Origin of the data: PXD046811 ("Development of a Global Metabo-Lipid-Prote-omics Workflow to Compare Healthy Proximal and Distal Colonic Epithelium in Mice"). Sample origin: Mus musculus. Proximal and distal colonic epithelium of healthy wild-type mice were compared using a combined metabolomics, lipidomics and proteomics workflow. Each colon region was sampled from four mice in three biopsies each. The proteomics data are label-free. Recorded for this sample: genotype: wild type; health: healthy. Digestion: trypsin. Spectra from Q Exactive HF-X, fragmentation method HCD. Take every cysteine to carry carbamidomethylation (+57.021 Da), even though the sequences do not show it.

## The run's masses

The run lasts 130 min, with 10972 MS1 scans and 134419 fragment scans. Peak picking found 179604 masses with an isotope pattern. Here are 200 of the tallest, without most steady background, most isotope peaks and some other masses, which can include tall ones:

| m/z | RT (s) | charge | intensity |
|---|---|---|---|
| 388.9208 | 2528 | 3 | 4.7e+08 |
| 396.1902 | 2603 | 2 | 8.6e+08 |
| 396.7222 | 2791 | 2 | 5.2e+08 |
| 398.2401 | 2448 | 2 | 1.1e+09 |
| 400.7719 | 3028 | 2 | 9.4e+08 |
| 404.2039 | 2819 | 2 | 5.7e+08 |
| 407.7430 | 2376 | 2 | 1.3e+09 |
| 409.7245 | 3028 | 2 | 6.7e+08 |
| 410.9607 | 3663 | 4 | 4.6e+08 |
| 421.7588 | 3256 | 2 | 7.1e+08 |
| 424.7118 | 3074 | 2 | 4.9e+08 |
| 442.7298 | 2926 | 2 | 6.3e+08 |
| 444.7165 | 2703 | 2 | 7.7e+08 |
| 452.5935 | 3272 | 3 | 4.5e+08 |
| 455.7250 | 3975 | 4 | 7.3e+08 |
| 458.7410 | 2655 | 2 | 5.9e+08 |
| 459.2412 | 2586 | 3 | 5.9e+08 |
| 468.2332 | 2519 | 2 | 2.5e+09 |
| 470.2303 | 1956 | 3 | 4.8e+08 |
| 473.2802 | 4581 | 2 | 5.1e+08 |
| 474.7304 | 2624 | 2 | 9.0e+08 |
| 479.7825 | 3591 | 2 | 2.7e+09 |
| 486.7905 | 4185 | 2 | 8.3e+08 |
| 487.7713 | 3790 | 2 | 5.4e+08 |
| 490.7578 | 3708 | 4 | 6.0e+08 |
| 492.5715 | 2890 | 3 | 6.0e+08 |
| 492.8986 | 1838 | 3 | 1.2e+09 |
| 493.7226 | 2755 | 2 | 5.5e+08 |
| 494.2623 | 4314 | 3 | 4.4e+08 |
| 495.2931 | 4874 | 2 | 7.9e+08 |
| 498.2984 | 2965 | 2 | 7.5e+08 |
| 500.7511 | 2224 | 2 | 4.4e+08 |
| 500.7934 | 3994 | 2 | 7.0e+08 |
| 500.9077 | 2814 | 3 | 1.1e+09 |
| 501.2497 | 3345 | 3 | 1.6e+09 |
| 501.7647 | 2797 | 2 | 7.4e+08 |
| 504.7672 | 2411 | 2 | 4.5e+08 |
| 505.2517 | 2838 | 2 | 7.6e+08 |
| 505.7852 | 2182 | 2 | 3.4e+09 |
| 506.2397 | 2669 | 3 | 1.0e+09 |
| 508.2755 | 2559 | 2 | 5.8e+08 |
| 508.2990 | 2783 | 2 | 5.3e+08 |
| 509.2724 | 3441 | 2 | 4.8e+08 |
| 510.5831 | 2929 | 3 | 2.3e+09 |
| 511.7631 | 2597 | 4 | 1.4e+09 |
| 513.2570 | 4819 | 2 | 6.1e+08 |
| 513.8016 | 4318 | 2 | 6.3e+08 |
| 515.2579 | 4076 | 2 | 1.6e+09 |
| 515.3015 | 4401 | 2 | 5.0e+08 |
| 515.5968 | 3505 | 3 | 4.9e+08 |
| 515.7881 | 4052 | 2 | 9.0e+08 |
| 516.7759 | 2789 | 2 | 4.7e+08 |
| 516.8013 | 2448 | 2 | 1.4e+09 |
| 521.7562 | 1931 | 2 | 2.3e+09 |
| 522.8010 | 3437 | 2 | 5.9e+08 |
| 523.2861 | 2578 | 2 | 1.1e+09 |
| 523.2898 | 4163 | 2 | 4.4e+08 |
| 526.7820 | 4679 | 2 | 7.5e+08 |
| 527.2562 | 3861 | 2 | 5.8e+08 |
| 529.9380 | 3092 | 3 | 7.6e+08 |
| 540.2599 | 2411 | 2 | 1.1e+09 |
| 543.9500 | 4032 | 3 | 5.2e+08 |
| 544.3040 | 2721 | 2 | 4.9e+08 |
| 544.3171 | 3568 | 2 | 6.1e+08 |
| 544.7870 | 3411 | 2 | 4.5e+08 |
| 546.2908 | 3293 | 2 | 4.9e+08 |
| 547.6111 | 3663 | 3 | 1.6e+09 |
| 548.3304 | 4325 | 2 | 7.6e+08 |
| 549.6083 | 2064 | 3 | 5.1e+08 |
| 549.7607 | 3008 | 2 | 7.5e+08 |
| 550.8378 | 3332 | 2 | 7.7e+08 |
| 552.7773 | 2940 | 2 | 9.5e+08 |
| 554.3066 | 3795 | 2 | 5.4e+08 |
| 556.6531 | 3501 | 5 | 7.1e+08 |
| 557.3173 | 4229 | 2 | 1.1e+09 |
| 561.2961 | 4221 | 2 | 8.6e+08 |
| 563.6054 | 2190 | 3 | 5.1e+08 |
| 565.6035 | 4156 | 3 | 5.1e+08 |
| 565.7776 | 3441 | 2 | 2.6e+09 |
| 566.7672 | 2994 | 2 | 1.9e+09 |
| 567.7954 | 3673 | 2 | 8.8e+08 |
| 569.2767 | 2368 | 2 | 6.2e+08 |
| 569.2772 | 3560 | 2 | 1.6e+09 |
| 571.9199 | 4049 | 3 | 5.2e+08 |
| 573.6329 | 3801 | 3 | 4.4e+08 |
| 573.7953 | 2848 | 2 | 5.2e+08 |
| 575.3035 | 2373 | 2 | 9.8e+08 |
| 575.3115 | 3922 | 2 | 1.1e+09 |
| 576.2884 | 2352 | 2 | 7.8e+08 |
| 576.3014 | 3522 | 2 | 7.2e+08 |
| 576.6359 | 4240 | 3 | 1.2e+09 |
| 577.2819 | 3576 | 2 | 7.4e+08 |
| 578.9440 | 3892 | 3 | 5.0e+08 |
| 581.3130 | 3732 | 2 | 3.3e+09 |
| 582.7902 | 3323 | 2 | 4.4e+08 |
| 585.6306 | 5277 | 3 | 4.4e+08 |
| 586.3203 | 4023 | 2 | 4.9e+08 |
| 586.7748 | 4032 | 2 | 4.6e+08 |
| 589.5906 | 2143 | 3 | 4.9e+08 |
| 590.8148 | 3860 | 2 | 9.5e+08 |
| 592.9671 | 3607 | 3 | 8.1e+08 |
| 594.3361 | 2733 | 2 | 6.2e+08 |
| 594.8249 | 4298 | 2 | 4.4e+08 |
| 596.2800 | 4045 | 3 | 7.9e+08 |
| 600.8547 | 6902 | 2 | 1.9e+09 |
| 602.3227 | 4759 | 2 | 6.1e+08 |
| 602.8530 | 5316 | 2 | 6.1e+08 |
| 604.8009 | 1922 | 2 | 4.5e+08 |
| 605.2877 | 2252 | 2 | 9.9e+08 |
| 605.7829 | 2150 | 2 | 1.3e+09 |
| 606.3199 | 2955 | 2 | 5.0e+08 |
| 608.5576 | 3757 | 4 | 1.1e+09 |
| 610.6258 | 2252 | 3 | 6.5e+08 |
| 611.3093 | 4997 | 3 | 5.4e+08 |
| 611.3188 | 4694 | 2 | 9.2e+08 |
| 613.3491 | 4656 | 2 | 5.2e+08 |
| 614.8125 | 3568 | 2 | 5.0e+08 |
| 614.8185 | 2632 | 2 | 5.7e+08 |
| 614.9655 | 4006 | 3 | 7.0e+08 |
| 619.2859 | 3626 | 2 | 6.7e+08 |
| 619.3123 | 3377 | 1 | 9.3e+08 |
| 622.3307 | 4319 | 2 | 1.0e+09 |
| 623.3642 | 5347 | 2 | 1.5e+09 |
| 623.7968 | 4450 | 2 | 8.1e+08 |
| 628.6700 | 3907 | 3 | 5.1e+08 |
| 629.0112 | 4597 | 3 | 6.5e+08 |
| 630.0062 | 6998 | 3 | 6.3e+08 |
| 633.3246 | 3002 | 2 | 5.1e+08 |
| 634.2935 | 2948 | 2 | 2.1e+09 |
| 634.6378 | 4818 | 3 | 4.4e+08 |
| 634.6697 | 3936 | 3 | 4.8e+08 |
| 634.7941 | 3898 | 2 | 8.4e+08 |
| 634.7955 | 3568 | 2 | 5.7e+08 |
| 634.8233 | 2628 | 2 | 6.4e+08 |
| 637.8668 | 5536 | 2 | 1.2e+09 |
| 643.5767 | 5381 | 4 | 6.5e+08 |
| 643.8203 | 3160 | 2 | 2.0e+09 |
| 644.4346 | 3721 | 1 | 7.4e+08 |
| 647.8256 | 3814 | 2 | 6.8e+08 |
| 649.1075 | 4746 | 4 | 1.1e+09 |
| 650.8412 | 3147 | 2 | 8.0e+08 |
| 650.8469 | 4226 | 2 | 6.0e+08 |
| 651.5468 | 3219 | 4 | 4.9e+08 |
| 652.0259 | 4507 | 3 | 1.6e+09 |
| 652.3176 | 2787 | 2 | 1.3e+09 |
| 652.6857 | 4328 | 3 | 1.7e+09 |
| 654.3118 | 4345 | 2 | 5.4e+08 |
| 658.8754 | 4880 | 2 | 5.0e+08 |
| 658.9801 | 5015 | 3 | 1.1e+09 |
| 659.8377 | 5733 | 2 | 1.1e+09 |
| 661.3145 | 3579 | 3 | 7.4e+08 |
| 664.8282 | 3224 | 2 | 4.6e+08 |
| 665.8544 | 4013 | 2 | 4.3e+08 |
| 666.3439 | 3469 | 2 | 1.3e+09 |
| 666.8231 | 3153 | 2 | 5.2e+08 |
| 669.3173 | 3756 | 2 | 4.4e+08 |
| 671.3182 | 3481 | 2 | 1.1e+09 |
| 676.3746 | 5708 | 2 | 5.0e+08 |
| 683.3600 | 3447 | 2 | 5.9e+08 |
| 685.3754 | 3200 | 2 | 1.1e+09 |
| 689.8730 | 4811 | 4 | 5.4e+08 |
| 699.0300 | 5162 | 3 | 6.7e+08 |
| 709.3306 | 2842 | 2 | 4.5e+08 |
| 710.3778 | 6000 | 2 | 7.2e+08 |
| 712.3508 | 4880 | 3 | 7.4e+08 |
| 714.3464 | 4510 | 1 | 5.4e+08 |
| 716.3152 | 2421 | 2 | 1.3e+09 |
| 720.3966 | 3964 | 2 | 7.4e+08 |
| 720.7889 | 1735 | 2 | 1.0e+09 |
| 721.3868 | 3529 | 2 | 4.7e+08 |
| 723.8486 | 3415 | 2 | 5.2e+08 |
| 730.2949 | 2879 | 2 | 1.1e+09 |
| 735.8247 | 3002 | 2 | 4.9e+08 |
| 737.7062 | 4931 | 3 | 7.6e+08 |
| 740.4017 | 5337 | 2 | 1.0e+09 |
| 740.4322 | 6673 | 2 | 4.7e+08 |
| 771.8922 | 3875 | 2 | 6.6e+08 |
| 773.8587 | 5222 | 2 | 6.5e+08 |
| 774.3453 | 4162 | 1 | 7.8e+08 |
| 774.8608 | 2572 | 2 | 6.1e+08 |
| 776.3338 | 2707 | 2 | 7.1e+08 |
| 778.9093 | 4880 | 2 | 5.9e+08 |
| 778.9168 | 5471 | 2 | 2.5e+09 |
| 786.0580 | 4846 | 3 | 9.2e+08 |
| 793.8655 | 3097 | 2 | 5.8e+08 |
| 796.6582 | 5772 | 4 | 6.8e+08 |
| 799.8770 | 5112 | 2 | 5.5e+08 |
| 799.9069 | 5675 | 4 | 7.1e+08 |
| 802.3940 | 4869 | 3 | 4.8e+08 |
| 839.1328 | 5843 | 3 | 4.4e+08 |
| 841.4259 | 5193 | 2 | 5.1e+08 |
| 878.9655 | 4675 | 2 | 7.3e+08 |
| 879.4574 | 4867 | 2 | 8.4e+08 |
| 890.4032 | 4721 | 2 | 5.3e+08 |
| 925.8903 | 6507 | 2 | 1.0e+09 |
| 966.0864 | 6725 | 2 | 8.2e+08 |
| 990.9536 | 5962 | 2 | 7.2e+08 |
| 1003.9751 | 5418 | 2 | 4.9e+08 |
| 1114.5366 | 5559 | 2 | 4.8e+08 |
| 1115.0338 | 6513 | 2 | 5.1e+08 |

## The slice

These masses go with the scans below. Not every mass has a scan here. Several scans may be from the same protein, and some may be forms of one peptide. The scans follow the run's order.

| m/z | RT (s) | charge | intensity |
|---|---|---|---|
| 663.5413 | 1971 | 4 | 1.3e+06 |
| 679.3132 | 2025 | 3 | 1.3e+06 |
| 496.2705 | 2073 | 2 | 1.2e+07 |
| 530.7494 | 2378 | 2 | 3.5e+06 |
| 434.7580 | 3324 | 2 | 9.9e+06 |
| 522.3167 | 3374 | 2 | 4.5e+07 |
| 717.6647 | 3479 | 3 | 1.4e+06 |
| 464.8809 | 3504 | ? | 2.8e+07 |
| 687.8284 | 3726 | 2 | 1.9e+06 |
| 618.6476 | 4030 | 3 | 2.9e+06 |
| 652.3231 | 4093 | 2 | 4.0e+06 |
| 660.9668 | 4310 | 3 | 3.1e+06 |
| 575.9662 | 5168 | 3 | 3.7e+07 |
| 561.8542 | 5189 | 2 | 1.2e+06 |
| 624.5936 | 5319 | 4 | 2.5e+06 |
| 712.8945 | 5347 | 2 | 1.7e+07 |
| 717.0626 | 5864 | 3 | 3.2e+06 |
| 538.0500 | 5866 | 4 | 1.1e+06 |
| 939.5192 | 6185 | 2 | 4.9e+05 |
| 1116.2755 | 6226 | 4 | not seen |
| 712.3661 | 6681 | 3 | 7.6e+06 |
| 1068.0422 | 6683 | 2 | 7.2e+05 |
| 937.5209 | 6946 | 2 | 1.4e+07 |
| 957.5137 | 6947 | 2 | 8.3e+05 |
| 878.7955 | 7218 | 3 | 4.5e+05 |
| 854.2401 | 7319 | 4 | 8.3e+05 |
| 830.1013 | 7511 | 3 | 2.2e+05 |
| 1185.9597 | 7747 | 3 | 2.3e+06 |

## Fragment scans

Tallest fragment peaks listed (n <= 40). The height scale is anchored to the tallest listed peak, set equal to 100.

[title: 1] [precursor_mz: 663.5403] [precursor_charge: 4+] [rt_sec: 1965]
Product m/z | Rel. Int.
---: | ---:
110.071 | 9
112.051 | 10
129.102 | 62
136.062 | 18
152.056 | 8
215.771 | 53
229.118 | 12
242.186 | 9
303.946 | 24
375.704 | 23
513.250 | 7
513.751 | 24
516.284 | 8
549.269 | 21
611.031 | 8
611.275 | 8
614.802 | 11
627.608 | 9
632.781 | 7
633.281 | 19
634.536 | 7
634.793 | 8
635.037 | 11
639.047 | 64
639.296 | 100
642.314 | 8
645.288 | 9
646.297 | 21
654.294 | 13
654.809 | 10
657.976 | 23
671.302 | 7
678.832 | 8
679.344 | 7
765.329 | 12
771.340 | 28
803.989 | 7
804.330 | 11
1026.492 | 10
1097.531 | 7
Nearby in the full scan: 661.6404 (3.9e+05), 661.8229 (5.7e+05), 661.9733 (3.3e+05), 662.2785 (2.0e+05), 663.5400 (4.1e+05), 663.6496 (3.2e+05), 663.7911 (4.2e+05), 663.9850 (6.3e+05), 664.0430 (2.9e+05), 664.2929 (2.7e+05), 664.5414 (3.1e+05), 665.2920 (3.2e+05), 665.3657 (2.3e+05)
Putative peptide: unassigned

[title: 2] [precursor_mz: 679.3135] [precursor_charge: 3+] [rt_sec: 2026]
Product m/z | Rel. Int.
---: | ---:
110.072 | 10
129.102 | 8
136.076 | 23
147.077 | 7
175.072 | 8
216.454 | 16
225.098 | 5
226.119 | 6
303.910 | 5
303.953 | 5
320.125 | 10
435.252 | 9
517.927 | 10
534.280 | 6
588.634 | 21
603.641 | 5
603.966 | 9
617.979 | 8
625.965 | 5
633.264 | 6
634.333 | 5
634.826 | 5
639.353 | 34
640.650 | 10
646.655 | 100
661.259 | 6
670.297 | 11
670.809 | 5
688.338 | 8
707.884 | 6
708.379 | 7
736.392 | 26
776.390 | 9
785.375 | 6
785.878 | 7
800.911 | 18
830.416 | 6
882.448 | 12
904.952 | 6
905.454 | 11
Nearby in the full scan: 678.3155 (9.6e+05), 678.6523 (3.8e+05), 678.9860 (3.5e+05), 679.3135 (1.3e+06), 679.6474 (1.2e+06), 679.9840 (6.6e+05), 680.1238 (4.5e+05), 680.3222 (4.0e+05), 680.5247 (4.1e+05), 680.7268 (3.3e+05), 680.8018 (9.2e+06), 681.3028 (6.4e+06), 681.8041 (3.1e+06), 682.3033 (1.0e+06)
Putative peptide: not identified

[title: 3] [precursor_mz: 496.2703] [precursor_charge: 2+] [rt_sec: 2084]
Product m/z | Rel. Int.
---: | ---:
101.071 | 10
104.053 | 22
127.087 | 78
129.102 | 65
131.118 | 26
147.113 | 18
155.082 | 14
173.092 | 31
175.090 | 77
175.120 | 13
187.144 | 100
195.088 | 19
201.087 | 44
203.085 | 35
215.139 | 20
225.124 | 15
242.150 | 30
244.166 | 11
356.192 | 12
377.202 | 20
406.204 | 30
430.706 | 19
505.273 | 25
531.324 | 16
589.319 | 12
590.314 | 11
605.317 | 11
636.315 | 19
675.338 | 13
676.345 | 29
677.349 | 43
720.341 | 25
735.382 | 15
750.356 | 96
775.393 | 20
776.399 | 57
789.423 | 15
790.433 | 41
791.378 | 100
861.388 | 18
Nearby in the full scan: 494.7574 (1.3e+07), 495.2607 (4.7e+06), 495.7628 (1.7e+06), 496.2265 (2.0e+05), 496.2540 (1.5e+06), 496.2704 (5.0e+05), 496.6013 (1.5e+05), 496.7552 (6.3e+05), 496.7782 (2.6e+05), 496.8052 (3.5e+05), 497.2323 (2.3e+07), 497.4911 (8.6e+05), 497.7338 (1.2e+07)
Putative peptide: KQFQDLGR
Probability: 0.90
From: Probable ATP-dependent RNA helicase DDX23 (Ddx23, D3Z0M9)
Matched peaks: {"imm(Q)": 101.07, "y1": 175.12, "y6": 735.38}
Probable co-eluting peptide: AMADEVTEK/2 at m/z 497.23, with y1 147.11, b2 203.09, y3 377.20, y5 605.32, y6 720.34, y7 791.38

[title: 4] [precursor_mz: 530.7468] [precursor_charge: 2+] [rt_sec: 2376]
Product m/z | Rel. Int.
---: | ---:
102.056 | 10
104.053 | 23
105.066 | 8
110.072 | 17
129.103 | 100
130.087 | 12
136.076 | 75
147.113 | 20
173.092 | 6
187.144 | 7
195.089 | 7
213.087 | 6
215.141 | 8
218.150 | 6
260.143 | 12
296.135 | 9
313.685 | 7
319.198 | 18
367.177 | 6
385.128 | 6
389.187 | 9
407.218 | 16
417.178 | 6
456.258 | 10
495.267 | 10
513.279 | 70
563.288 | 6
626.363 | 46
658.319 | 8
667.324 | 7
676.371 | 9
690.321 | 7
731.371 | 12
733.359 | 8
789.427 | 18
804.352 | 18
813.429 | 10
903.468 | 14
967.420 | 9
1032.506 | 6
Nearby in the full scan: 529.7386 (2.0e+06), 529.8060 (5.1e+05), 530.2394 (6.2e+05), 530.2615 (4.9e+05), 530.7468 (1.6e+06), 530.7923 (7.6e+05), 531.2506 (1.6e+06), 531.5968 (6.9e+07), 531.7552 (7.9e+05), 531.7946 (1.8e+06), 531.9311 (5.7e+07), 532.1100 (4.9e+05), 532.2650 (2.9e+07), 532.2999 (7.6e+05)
Putative peptide: SCHLEVGMK
Probability: 0.90
From: Large ribosomal subunit protein bL9m (Mrpl9, Q99N94)
Matched peaks: {"imm(E)": 102.06, "imm(M)": 104.05, "imm(H)": 110.07, "y1-H2O": 129.10, "y1-NH3": 130.09, "y1": 147.11, "b3": 385.13, "y7^2+": 407.22, "y5": 563.29, "y6": 676.37, "y7": 813.43}
Probable co-eluting peptide: MKETAENYLGHTAK/3 at m/z 531.60, with y2 218.15, b2 260.14, y3 319.20, b3 389.19, y4 456.26, y5 513.28, y6 626.36, y7 789.43, b7 804.35, y8 903.47, b8 967.42, y9 1032.51

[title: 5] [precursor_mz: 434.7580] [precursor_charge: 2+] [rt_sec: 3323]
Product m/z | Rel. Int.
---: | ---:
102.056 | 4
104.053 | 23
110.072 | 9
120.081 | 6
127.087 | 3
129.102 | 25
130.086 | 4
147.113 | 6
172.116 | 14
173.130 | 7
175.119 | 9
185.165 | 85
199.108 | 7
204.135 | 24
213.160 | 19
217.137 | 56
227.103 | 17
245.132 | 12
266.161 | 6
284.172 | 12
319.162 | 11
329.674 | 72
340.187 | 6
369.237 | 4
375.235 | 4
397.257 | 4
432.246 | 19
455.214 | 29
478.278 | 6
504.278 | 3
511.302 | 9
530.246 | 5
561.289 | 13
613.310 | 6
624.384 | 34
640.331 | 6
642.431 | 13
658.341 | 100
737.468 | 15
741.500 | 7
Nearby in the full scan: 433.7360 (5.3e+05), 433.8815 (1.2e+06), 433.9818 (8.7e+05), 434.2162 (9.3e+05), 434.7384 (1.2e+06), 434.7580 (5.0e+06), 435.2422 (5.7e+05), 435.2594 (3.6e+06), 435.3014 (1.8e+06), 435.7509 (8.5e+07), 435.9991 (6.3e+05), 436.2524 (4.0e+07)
Putative peptide: MLLNLHK
Probability: 0.99
From: 26S proteasome non-ATPase regulatory subunit 14 (Psmd14, O35593)
Matched peaks: {"imm(M)": 104.05, "imm(H)": 110.07, "y1-H2O": 129.10, "y1-NH3": 130.09, "y1": 147.11, "a2": 217.14, "b2": 245.13, "y2-H2O": 266.16, "y2": 284.17, "y6^2+": 369.24, "y3": 397.26, "internal LNLH": 478.28, "y4": 511.30, "y5": 624.38, "y6": 737.47}

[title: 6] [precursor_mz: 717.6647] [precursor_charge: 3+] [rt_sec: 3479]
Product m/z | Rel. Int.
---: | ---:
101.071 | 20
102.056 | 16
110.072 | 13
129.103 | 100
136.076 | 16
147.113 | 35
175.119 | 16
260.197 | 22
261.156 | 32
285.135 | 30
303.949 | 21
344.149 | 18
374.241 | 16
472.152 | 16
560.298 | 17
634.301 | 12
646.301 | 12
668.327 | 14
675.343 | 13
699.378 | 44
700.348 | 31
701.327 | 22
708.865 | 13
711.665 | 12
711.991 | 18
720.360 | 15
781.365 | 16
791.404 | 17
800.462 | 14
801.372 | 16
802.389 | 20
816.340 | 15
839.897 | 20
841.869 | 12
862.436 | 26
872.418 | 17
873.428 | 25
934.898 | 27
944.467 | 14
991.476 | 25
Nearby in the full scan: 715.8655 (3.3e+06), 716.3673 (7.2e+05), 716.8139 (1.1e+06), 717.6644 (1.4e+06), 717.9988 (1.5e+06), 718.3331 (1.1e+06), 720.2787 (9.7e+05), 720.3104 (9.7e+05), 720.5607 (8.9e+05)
Putative peptide: DDNKDIDSEKEAAMEAEIK
Probability: 0.99
From: Transcription elongation regulator 1 (Tcerg1, Q8CGF7)
Matched peaks: {"imm(E)": 102.06, "y1-H2O": 129.10, "y1": 147.11, "y2": 260.20, "internal DID": 344.15, "y12^2+": 668.33, "precursor-H2O^3+": 711.67, "precursor-NH3^3+": 711.99, "y6": 720.36, "y7": 791.40, "b7": 816.34, "y15^2+": 839.90, "y8": 862.44, "y9": 991.48}

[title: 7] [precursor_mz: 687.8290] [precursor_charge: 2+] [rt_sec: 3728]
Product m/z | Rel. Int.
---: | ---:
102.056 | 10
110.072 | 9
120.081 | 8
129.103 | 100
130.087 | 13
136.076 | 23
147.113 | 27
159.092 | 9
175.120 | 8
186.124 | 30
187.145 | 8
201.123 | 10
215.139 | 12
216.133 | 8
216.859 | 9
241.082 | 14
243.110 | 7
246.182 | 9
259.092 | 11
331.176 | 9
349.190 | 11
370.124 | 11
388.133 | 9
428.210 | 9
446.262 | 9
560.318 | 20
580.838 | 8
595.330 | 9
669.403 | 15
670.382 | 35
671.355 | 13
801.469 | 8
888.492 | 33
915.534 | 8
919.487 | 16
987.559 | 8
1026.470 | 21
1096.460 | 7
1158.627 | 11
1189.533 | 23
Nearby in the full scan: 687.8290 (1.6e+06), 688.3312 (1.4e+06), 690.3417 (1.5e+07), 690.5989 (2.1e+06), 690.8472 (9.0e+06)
Putative peptide: GKYGCVDYWVK
Probability: 0.99
From: Thioredoxin-interacting protein (Txnip, Q8BG60)
Matched peaks: {"y1-H2O": 129.10, "y1-NH3": 130.09, "imm(Y)": 136.08, "y1": 147.11, "imm(W)": 159.09, "b2": 186.12, "y2": 246.18, "b3-H2O": 331.18, "b3": 349.19, "y4": 595.33, "y8": 1026.47, "y9": 1189.53}
Probable co-eluting peptide: EEEVSLQGINTR/2 at m/z 687.85, with y1 175.12, b2 259.09, b3 388.13, y5 560.32, y8 888.49, y9 987.56

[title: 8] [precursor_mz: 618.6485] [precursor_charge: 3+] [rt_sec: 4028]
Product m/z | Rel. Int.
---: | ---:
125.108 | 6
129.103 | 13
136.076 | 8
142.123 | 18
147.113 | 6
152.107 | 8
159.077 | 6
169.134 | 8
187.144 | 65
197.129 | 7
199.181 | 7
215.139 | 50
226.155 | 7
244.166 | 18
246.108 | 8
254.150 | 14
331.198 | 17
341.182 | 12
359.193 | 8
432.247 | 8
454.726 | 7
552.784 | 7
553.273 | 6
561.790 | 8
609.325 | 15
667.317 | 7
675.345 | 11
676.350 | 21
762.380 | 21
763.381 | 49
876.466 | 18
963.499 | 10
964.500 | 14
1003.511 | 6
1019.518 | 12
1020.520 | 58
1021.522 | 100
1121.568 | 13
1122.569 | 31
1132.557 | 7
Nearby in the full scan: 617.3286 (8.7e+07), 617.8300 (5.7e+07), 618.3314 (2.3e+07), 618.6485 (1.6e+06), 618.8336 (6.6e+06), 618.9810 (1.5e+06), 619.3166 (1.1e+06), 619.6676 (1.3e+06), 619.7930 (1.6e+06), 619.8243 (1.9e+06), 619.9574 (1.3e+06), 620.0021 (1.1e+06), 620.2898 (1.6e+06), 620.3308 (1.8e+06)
Putative peptide: NRFVGINASDINYSAGR
Probability: 0.60
From: Prostaglandin reductase-3 (Ptgr3, Q8BGC4), if the peptide is right
Matched peaks: {"imm(Y)": 136.08, "y5": 553.27, "y6": 667.32, "y7-H2O": 762.38, "y7-NH3": 763.38}
Probable co-eluting peptide: LTGSLSGWTSPK/2 at m/z 617.33, with y1 147.11, b2 215.14, y2 244.17, y3 331.20, b4 359.19, y4 432.25, y6 675.35, y10 1019.52

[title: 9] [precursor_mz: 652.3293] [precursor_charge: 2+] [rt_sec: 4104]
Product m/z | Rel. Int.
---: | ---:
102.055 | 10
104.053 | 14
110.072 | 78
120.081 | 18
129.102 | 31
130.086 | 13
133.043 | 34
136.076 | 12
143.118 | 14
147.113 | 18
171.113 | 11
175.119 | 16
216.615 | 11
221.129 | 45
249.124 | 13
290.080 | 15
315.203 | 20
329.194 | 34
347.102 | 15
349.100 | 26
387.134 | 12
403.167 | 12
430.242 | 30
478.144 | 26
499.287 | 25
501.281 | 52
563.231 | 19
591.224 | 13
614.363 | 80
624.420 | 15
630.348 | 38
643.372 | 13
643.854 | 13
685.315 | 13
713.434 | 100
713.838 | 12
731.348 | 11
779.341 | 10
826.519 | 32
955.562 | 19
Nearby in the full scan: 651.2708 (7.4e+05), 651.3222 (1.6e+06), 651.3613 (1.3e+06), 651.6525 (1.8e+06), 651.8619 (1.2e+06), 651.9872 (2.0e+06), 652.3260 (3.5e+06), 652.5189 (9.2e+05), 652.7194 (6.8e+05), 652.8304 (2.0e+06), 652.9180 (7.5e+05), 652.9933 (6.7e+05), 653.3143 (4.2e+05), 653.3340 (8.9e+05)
Putative peptide: MGCEIVIATPGR
Probability: 0.99
From: Probable ATP-dependent RNA helicase DDX23 (Ddx23, D3Z0M9)
Matched peaks: {"imm(E)": 102.06, "imm(M)": 104.05, "imm(C(cam))": 133.04, "y1": 175.12, "internal CE": 290.08, "y3": 329.19, "internal GCE": 347.10, "b3": 349.10, "internal CEI": 403.17, "y4": 430.24, "b4": 478.14, "y5": 501.28, "a5": 563.23, "b5": 591.22, "y6": 614.36, "y7": 713.43, "y8": 826.52, "y9": 955.56}

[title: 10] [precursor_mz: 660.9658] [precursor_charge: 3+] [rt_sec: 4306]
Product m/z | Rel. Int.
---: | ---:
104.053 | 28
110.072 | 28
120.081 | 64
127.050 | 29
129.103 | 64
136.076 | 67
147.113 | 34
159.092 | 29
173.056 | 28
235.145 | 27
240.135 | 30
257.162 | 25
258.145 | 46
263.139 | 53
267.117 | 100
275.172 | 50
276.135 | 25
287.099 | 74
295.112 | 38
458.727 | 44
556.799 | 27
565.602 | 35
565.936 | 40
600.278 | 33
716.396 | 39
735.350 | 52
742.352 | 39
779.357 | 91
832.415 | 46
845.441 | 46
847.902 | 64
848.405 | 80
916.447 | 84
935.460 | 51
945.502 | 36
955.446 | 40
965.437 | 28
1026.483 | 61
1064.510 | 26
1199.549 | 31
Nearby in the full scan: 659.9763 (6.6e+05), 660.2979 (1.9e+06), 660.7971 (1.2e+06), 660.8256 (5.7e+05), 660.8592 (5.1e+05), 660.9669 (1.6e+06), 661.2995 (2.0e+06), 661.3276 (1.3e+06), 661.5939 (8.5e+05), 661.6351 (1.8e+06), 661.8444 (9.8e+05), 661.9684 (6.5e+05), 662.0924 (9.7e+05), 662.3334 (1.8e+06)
Putative peptide: N(deam)GNPNGGGLPHWPEYDQK
Probability: 0.85
From: Carboxylesterase 1D (Ces1d, Q8VCT4)
Matched peaks: {"imm(H)": 110.07, "y1-H2O": 129.10, "imm(Y)": 136.08, "y1": 147.11, "imm(W)": 159.09, "b2": 173.06, "y2-H2O": 257.16, "y2-NH3": 258.15, "y2": 275.17, "b3": 287.10, "y15^3+": 565.60, "y15^3+ iso1": 565.94, "y9^2+": 600.28, "y13^2+": 742.35, "y6": 779.36, "y15^2+": 847.90, "y15^2+ iso1": 848.41, "y7": 965.44, "y9": 1199.55}

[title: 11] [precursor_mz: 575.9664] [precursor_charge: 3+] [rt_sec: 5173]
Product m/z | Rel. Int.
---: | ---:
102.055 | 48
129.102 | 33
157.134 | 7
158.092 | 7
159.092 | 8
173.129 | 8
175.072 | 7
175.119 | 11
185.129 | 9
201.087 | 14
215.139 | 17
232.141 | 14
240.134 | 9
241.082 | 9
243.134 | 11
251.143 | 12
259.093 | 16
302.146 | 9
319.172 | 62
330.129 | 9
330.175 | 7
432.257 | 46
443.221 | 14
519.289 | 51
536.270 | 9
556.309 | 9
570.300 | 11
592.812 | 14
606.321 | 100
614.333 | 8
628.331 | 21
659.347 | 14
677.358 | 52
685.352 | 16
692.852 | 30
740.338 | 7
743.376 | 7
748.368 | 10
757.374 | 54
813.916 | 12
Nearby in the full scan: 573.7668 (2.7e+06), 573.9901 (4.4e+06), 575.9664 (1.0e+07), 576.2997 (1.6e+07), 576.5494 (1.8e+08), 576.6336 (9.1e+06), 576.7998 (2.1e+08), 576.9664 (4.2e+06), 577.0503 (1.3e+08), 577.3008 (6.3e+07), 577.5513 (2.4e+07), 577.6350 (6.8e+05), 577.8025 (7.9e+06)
Putative peptide: VEQKVFLM(ox)SESEKR
Probability: 0.90
From: Probable ATP-dependent RNA helicase DDX23 (Ddx23, D3Z0M9)
Matched peaks: {"imm(E)": 102.06, "y1-NH3": 158.09, "y1": 175.12, "y4-H2O^2+": 251.14, "y3": 432.26, "y4": 519.29, "y13^2+": 813.92}
Probable co-eluting peptide: KQADLEKEELAEELASSLSGR/4 at m/z 576.55, with y2 232.14, y3 319.17, b5 556.31, y6 606.32, y7 677.36, b6 685.35

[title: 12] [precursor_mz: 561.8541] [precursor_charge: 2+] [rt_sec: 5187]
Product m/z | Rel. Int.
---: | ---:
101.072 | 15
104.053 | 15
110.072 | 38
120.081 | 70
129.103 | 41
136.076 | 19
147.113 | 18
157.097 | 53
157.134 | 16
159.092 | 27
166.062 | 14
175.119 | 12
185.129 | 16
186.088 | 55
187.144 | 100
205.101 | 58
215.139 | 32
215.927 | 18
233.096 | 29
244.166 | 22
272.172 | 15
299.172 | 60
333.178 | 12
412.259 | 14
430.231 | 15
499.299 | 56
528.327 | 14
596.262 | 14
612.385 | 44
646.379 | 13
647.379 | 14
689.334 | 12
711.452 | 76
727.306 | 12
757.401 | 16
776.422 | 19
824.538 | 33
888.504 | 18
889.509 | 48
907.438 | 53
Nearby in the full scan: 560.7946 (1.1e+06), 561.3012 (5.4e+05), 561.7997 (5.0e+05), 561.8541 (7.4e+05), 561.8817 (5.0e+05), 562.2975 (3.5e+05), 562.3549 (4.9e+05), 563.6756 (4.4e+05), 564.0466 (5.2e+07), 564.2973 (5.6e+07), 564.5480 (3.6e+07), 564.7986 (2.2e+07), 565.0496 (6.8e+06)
Putative peptide: ANLIVLGAVPR
Probability: 0.99
From: Armadillo repeat-containing protein 8 (Armc8, Q9DBR3)
Matched peaks: {"y1": 175.12, "b2": 186.09, "y2": 272.17, "b3": 299.17, "b4": 412.26, "y5": 499.30, "y6": 612.39, "y7": 711.45, "y8": 824.54}

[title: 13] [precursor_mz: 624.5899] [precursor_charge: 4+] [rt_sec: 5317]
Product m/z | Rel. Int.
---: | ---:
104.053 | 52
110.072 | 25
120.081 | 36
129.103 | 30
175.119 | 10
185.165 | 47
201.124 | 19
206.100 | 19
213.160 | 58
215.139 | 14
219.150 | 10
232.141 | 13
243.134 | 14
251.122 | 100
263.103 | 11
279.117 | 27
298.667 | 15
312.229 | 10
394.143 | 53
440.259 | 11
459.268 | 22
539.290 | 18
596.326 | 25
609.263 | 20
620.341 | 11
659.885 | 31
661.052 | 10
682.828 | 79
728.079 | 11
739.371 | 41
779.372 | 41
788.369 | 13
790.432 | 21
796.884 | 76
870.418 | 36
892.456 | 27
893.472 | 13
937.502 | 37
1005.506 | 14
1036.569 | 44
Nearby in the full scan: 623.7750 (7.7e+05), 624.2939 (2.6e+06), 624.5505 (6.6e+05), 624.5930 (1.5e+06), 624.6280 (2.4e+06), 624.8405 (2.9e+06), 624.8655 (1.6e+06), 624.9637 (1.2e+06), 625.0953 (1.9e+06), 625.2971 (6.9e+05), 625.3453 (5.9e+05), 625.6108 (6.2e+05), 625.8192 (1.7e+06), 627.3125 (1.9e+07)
Putative peptide: (pyro)-QTTSNLGHLNKPSIQALIHGLNR
Probability: 0.90
From: 26S proteasome non-ATPase regulatory subunit 14 (Psmd14, O35593)
Matched peaks: {"imm(H)": 110.07, "y1": 175.12, "y5^2+": 298.67, "y12^3+": 440.26, "y4": 459.27, "y5": 596.33, "precursor-NH3^4+": 620.34, "y12^2+": 659.89, "y18^3+": 661.05, "y20^3+": 728.08}

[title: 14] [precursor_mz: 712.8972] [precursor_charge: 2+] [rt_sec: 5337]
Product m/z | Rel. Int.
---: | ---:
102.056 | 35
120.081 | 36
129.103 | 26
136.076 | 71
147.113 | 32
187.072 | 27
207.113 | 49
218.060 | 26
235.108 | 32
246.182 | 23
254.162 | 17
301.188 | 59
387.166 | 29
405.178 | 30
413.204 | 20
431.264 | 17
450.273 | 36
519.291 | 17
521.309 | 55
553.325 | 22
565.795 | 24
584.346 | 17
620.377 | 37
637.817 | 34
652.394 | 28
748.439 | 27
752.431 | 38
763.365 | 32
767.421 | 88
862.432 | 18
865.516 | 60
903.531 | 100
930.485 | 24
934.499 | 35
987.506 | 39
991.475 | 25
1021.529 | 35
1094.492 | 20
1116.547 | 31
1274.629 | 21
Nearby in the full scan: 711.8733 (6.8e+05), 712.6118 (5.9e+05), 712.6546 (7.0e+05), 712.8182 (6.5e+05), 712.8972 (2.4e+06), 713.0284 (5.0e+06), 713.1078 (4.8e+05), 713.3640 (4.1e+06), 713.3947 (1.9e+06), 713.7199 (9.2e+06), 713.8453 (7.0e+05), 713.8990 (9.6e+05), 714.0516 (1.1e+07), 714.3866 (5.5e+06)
Putative peptide: SFSTVPYIVGINK
Probability: 0.90
From: Carboxylesterase 1D (Ces1d, Q8VCT4)
Matched peaks: {"imm(F)": 120.08, "y1-H2O": 129.10, "imm(Y)": 136.08, "y1": 147.11, "a2": 207.11, "b2": 235.11, "b4-H2O": 405.18, "y4": 431.26, "y8": 903.53}
Probable co-eluting peptide: RPWLVDYGESGEQVAGFVK/3 at m/z 713.03, with y2 246.18, b2 254.16, y4 450.27, y5 521.31, b4 553.33, y6 620.38, b5 652.39, y7 748.44, b6 767.42, b7 930.49, y9 934.50, b8 987.51, y10 1021.53, b9 1116.55

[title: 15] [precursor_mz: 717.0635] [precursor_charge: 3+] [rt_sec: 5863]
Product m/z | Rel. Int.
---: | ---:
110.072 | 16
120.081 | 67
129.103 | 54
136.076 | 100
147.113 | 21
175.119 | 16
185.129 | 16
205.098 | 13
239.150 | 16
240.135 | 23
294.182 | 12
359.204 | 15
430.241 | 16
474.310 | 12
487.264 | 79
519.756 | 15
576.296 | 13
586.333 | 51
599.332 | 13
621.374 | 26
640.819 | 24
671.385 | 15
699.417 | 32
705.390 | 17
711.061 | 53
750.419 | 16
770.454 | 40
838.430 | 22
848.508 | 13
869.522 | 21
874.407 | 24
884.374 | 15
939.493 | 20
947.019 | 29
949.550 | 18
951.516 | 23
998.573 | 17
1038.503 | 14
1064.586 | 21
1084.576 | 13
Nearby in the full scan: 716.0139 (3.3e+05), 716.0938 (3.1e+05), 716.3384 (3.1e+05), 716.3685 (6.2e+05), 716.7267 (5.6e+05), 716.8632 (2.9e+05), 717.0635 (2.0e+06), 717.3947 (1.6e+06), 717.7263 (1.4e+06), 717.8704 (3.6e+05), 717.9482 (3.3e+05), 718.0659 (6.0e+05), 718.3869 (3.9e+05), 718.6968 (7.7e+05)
Putative peptide: QKTEDELLETSLKLNLFK
Probability: 0.60
From: Carboxylesterase 1D (Ces1d, Q8VCT4), if the peptide is right
Matched peaks: {"imm(F)": 120.08, "y1-H2O": 129.10, "y1": 147.11, "b2-H2O": 239.15, "b2-NH3": 240.14, "y2": 294.18, "precursor-H2O^3+": 711.06, "b8-H2O": 939.49, "y16^2+": 947.02}
Probable co-eluting peptide: LLHTADVCQLEVALVGASPR/3 at m/z 717.06, with y1 175.12, y3 359.20, y4 430.24, y5 487.26, y6 586.33, y7 699.42, b7 750.42, y8 770.45, y9 869.52, b9 1038.50

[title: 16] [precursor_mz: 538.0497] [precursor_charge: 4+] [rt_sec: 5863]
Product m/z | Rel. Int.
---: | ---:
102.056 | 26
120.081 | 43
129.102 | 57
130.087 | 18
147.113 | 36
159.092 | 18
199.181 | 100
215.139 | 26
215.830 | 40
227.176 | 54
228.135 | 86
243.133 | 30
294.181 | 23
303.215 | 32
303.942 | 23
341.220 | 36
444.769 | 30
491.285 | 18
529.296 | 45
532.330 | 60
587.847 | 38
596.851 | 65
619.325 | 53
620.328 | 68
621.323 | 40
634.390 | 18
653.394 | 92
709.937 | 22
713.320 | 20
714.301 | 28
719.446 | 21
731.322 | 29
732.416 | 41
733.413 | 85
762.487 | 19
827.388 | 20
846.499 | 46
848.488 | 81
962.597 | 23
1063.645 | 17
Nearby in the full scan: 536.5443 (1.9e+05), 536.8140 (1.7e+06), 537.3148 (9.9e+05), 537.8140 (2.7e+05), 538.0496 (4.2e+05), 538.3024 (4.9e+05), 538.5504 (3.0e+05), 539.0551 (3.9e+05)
Putative peptide: QKTEDELLETSLKLNLFK
Probability: 0.99
From: Carboxylesterase 1D (Ces1d, Q8VCT4)
Matched peaks: {"imm(E)": 102.06, "imm(F)": 120.08, "y1-H2O": 129.10, "y1-NH3": 130.09, "y1": 147.11, "y2": 294.18, "internal LNL": 341.22, "y9^2+": 532.33, "y10-H2O^2+": 587.85, "y10^2+": 596.85, "y5": 634.39, "y11^2+": 653.39, "y12^2+": 709.94, "b6-NH3": 714.30, "b6": 731.32, "y6": 762.49, "b7-NH3": 827.39, "y8": 962.60, "y9": 1063.65}

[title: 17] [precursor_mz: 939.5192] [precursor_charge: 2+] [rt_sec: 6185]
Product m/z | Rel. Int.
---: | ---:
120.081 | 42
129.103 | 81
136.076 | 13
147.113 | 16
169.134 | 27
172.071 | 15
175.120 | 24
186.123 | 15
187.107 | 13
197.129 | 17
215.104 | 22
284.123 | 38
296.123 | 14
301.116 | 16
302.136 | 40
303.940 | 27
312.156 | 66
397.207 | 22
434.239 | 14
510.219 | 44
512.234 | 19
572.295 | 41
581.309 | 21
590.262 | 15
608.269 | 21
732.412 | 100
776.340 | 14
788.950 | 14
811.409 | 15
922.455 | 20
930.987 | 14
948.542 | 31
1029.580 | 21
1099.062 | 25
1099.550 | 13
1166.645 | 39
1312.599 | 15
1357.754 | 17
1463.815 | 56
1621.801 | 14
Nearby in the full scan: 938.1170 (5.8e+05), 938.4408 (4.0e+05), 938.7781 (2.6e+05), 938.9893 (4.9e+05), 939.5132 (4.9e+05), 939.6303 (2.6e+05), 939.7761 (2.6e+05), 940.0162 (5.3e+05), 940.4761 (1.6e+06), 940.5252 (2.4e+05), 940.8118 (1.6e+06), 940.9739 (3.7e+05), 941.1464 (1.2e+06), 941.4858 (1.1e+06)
Putative peptide: DVSLPSLHQNSLWLLR
Probability: 0.90
From: UDP-glucuronosyltransferase 1A6 (Ugt1a6, Q64435)
Matched peaks: {"y1": 175.12, "a2": 187.11, "b2": 215.10, "b3-H2O": 284.12, "b3": 302.14, "b4-H2O": 397.21, "y12^2+": 732.41, "y13^2+": 788.95, "y8": 1029.58, "y9": 1166.65, "y12": 1463.82}

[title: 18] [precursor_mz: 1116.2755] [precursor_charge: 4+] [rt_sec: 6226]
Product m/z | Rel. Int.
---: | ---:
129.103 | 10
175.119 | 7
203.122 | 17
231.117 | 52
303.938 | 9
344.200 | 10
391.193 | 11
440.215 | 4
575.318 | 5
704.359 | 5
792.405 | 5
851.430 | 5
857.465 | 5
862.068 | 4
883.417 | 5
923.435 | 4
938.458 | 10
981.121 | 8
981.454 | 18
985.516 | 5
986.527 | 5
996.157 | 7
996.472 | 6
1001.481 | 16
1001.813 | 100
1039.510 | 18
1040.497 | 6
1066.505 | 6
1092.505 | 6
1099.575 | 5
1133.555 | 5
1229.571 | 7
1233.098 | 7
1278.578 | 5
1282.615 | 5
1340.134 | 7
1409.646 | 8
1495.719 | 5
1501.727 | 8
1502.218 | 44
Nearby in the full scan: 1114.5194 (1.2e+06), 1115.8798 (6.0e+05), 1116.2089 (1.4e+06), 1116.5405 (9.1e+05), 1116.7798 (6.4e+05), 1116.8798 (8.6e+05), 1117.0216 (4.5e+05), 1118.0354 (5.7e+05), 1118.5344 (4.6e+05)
Putative peptide: QTGRPEMVVGWYHSHP(ox)GFGCWLSGVDIN(-nh3)TQQSFEALSER
Probability: 0.35
From: 26S proteasome non-ATPase regulatory subunit 14 (Psmd14, O35593), if the peptide is right
Matched peaks: {"y1": 175.12, "y3": 391.19, "y5": 575.32, "y6": 704.36, "y7": 851.43, "b15^2+": 883.42, "y17-H2O^2+": 923.44, "y8": 938.46, "y9": 1066.51, "y24-H2O^2+": 1340.13}

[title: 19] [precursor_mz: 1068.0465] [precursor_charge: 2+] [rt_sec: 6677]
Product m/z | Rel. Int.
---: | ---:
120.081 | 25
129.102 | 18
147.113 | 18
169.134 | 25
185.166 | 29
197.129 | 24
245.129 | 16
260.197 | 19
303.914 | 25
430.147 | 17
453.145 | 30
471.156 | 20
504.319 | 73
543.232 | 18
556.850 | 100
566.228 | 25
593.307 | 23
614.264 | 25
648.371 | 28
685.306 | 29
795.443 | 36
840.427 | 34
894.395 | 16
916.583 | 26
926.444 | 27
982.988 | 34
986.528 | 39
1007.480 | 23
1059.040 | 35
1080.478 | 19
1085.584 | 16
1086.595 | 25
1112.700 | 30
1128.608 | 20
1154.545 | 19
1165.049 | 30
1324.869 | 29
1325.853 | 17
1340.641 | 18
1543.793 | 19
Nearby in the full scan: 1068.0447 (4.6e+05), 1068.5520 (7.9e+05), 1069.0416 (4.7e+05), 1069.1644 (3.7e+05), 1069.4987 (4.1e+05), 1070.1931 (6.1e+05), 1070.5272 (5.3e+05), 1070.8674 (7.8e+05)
Putative peptide: AVIGDHGDEIFSVFGSPFLK
Probability: 0.99
From: Carboxylesterase 1D (Ces1d, Q8VCT4)
Matched peaks: {"imm(F)": 120.08, "y1-H2O": 129.10, "y1": 147.11, "internal PF": 245.13, "y2": 260.20, "y4": 504.32, "b6": 593.31, "y6": 648.37, "y7": 795.44, "y15^2+": 840.43, "b9": 894.40, "y17^2+": 926.44, "y18^2+": 982.99, "b10": 1007.48, "precursor-H2O^2+": 1059.04, "y10": 1128.61, "b11": 1154.55, "b13": 1340.64}

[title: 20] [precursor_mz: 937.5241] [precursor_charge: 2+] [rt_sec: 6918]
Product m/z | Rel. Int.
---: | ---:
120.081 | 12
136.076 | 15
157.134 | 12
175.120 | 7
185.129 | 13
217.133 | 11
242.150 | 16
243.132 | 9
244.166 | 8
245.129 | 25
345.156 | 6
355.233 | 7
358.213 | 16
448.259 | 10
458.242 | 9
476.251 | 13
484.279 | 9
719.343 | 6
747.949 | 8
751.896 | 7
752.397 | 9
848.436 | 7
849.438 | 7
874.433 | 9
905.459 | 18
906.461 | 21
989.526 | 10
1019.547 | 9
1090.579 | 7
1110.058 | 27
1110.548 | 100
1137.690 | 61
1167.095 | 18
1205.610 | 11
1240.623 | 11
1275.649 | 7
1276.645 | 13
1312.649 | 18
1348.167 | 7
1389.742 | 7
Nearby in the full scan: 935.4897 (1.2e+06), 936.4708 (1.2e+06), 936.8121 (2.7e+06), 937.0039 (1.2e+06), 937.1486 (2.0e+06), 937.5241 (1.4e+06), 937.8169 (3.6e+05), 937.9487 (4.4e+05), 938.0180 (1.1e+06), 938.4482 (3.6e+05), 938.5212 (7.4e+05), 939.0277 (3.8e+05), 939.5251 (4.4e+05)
Putative peptide: ESYPFLPTVIDGVVLPK
Probability: 0.60
From: Carboxylesterase 1D (Ces1d, Q8VCT4), if the peptide is right
Matched peaks: {"imm(F)": 120.08, "imm(Y)": 136.08, "y2": 244.17, "b6-H2O": 719.34, "y14^2+": 747.95, "y11": 1137.69}
Probable co-eluting peptide: ELLQLADALGPSICMLK/2 at m/z 936.51, with b2 243.13, b4 484.28, y7 848.44, y8 905.46, y12 1275.65

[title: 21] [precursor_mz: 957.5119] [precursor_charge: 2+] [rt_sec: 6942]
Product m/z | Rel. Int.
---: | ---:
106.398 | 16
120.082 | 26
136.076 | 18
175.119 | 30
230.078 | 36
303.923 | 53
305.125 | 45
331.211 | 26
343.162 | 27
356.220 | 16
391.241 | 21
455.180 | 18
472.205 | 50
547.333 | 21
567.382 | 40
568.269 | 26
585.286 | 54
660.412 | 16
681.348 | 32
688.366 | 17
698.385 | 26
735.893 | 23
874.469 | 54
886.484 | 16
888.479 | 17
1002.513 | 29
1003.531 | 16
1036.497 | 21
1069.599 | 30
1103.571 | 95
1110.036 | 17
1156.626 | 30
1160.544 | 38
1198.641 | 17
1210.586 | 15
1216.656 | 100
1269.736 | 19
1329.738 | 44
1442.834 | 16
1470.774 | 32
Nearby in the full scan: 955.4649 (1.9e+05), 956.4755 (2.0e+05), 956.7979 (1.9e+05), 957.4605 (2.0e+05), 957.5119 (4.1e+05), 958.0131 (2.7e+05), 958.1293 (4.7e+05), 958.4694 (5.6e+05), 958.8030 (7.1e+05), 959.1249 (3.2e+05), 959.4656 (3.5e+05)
Putative peptide: DNLELILTQSVDEIGVR
Probability: 0.98
From: Large ribosomal subunit protein bL9m (Mrpl9, Q99N94)
Matched peaks: {"y1": 175.12, "b2": 230.08, "y3": 331.21, "b3": 343.16, "internal LEL": 356.22, "b4-NH3": 455.18, "b4": 472.21, "b5-NH3": 568.27, "b5": 585.29, "b6-NH3": 681.35, "y6": 688.37, "b6": 698.39, "y8": 874.47, "y9": 1002.51, "y10": 1103.57, "y11-H2O": 1198.64, "y11": 1216.66, "y12": 1329.74, "y13": 1442.83}

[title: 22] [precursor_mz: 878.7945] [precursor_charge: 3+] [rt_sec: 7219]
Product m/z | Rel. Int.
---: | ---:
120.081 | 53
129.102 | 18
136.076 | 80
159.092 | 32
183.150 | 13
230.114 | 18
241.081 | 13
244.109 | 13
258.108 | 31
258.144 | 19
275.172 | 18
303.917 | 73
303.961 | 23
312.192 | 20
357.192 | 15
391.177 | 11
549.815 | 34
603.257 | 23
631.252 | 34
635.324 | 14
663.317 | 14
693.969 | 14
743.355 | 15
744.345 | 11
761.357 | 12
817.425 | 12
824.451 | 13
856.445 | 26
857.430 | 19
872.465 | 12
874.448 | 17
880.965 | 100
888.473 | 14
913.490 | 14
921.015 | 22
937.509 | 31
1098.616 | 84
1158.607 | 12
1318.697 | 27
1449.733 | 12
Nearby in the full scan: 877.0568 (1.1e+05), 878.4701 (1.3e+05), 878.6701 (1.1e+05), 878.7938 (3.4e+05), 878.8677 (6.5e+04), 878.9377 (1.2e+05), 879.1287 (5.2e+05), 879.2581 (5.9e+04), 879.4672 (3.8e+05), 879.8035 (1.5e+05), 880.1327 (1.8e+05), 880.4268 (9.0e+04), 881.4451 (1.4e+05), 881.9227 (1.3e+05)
Putative peptide: QEFGWIIPTLMGYPLAEGKLDQK
Probability: 0.90
From: Carboxylesterase 1D (Ces1d, Q8VCT4)
Matched peaks: {"imm(F)": 120.08, "y1-H2O": 129.10, "imm(Y)": 136.08, "imm(W)": 159.09, "a2": 230.11, "b2-NH3": 241.08, "internal GW": 244.11, "b2": 258.11, "y2-NH3": 258.14, "y2": 275.17, "internal IPT": 312.19, "internal GWI": 357.19, "internal FGW": 391.18, "y10^2+": 549.82, "b5-NH3": 631.25, "internal PTLMGY": 663.32, "b6-H2O": 743.36, "b6-NH3": 744.35, "b6": 761.36, "y7": 817.43, "b7-H2O": 856.45, "b7-NH3": 857.43, "y16-NH3^2+": 872.47, "b7": 874.45, "y16^2+": 880.97, "y8": 888.47, "y17^2+": 937.51, "y10": 1098.62, "y12": 1318.70, "y13": 1449.73}

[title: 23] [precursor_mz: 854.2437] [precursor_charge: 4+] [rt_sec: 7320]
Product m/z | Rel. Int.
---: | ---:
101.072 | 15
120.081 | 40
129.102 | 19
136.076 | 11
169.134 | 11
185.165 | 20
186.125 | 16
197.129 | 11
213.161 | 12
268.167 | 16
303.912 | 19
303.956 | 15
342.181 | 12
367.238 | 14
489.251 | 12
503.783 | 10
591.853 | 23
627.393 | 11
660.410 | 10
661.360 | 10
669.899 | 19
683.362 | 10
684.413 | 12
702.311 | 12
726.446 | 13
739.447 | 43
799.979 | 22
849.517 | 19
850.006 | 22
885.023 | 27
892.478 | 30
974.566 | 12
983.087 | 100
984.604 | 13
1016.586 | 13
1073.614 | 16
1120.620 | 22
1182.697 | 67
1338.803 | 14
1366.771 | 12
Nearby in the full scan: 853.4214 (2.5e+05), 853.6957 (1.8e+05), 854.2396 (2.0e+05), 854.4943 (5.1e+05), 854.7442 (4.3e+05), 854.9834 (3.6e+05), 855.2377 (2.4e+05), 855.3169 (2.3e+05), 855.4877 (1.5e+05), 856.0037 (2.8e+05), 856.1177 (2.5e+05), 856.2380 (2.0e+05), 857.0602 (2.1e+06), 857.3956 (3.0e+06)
Putative peptide: VLGKYVNLEGFTQPVAVFLGVPFAKPPLGSLR
Probability: 0.90
From: Carboxylesterase 1D (Ces1d, Q8VCT4)
Matched peaks: {"imm(Q)": 101.07, "imm(F)": 120.08, "imm(Y)": 136.08, "internal PV-CO": 169.13, "a2": 185.17, "internal GK": 186.13, "internal PV": 197.13, "b2": 213.16, "internal PVA": 268.17, "internal PVAV": 367.24, "y11^2+": 591.85, "b6": 660.41, "b12^2+": 661.36, "y13^2+": 669.90, "y14^2+": 726.45, "y7": 739.45, "y15^2+": 799.98, "y16^2+": 849.52, "y17^2+": 885.02, "y19-NH3^2+": 974.57, "y19^2+": 983.09, "b9": 1016.59, "b10": 1073.61, "y11": 1182.70, "y13": 1338.80}

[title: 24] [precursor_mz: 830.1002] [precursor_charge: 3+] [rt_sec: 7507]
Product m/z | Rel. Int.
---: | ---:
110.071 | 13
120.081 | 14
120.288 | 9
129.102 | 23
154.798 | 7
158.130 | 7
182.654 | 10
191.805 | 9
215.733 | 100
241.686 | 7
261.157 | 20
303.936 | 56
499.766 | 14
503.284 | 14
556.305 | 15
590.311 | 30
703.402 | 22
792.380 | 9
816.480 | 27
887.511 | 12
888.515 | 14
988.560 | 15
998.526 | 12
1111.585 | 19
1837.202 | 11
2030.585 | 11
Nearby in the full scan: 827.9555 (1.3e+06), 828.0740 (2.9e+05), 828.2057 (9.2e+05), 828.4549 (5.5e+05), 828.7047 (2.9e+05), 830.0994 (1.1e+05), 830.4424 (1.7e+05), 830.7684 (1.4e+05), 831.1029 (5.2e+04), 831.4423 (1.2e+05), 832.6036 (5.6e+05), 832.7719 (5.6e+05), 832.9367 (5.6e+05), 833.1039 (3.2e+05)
Putative peptide: VDVEKDIQALMEETAILSIENK
Probability: 0.90
From: Nostrin (Nostrin, Q6WKZ7)
Matched peaks: {"y1-H2O": 129.10, "y2": 261.16, "b9^2+": 499.77, "y4": 503.28, "b10^2+": 556.31, "y5": 590.31, "y6": 703.40, "b14-H2O^2+": 792.38, "y7": 816.48, "y8": 887.51, "y8 iso1": 888.52, "y9": 988.56, "b9": 998.53, "b10": 1111.59}

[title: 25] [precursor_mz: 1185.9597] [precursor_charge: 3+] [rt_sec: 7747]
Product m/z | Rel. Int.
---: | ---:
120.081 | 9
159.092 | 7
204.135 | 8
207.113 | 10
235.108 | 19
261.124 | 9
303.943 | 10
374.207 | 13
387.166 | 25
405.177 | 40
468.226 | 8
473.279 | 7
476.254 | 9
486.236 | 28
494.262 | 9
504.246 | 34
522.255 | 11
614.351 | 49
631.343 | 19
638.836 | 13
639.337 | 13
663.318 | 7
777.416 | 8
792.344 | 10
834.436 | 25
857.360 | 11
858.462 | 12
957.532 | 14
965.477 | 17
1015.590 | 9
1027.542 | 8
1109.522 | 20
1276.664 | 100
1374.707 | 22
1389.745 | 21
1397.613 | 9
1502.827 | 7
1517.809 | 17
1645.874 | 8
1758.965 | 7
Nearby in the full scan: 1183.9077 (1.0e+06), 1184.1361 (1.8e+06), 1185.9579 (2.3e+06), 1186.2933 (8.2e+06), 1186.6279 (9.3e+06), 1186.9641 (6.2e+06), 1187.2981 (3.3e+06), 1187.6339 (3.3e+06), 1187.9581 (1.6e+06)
Putative peptide: SFSTVPYIVGINKQEFGWIIPTLMGYPLAEGK
Probability: 0.90
From: Carboxylesterase 1D (Ces1d, Q8VCT4)
Matched peaks: {"imm(F)": 120.08, "imm(W)": 159.09, "y2": 204.14, "a2": 207.11, "b2": 235.11, "internal PY": 261.12, "internal PYI": 374.21, "b4-H2O": 405.18, "internal VPYI": 473.28, "a5": 494.26, "b5-H2O": 504.25, "b5": 522.26, "y6": 614.35, "y12^2+": 638.84, "y12^2+ iso1": 639.34, "internal PTLMGY": 663.32, "y7": 777.42, "y8": 834.44, "y9": 965.48, "y12": 1276.66, "y13": 1389.75, "y14": 1502.83, "y27^2+": 1517.81, "b15-H2O": 1645.87}

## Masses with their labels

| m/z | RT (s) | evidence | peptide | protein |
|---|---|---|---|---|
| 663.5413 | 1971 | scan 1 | unlabelled | - |
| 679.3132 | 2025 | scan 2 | unlabelled | - |
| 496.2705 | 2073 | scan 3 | KQFQDLGR | Ddx23 |
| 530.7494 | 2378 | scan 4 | SCHLEVGMK | Mrpl9 |
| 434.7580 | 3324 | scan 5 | MLLNLHK | Psmd14 |
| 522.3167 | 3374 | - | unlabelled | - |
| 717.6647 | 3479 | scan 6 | DDNKDIDSEKEAAMEAEIK | Tcerg1 |
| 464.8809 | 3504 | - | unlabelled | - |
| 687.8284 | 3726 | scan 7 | GKYGCVDYWVK | Txnip |
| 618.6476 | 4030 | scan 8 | NRFVGINASDINYSAGR (uncertain) | Ptgr3, if the peptide is right |
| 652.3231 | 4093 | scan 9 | MGCEIVIATPGR | Ddx23 |
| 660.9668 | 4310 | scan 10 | N(deam)GNPNGGGLPHWPEYDQK | Ces1d |
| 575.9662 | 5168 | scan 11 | VEQKVFLM(ox)SESEKR | Ddx23 |
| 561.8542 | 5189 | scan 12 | ANLIVLGAVPR | Armc8 |
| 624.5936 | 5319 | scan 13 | (pyro)-QTTSNLGHLNKPSIQALIHGLNR | Psmd14 |
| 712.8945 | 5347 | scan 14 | SFSTVPYIVGINK | Ces1d |
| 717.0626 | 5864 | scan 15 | QKTEDELLETSLKLNLFK (uncertain) | Ces1d, if the peptide is right |
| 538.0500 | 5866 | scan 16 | QKTEDELLETSLKLNLFK | Ces1d |
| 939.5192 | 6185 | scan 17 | DVSLPSLHQNSLWLLR | Ugt1a6 |
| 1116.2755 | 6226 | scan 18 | QTGRPEMVVGWYHSHP(ox)GFGCWLSGVDIN(-nh3)TQQSFEALSER (only a guess) | Psmd14, if the peptide is right |
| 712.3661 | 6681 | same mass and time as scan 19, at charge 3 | AVIGDHGDEIFSVFGSPFLK | Ces1d |
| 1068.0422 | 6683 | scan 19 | AVIGDHGDEIFSVFGSPFLK | Ces1d |
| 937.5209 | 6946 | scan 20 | ESYPFLPTVIDGVVLPK (uncertain) | Ces1d, if the peptide is right |
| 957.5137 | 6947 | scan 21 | DNLELILTQSVDEIGVR | Mrpl9 |
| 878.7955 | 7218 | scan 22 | QEFGWIIPTLMGYPLAEGKLDQK | Ces1d |
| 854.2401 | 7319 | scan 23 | VLGKYVNLEGFTQPVAVFLGVPFAKPPLGSLR | Ces1d |
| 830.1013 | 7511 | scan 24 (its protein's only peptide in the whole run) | VDVEKDIQALMEETAILSIENK | Nostrin (rests on one peptide) |
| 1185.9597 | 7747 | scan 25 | SFSTVPYIVGINKQEFGWIIPTLMGYPLAEGK | Ces1d |

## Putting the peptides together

- Scans 3, 9 and 11: 3 peptides of Probable ATP-dependent RNA helicase DDX23 (Ddx23, D3Z0M9). These scans cover residues 195-202, 516-527 and 638-651 of its 819 residues.
- Scans 4 and 21: 2 peptides of Large ribosomal subunit protein bL9m (Mrpl9, Q99N94). These scans cover residues 89-105 and 166-174 of its 265 residues.
- Scans 5 and 13: 2 peptides of 26S proteasome non-ATPase regulatory subunit 14 (Psmd14, O35593). These scans cover residues 176-198 and 216-222 of its 310 residues. Scan 18 may belong here too.
- Scans 10, 14, 16, 19, 22, 23 and 25: 7 peptides of Carboxylesterase 1D (Ces1d, Q8VCT4). These scans cover residues 33-64, 287-304, 339-374, 461-480 and 504-521 of its 565 residues. Scans 15 and 20 may belong here too.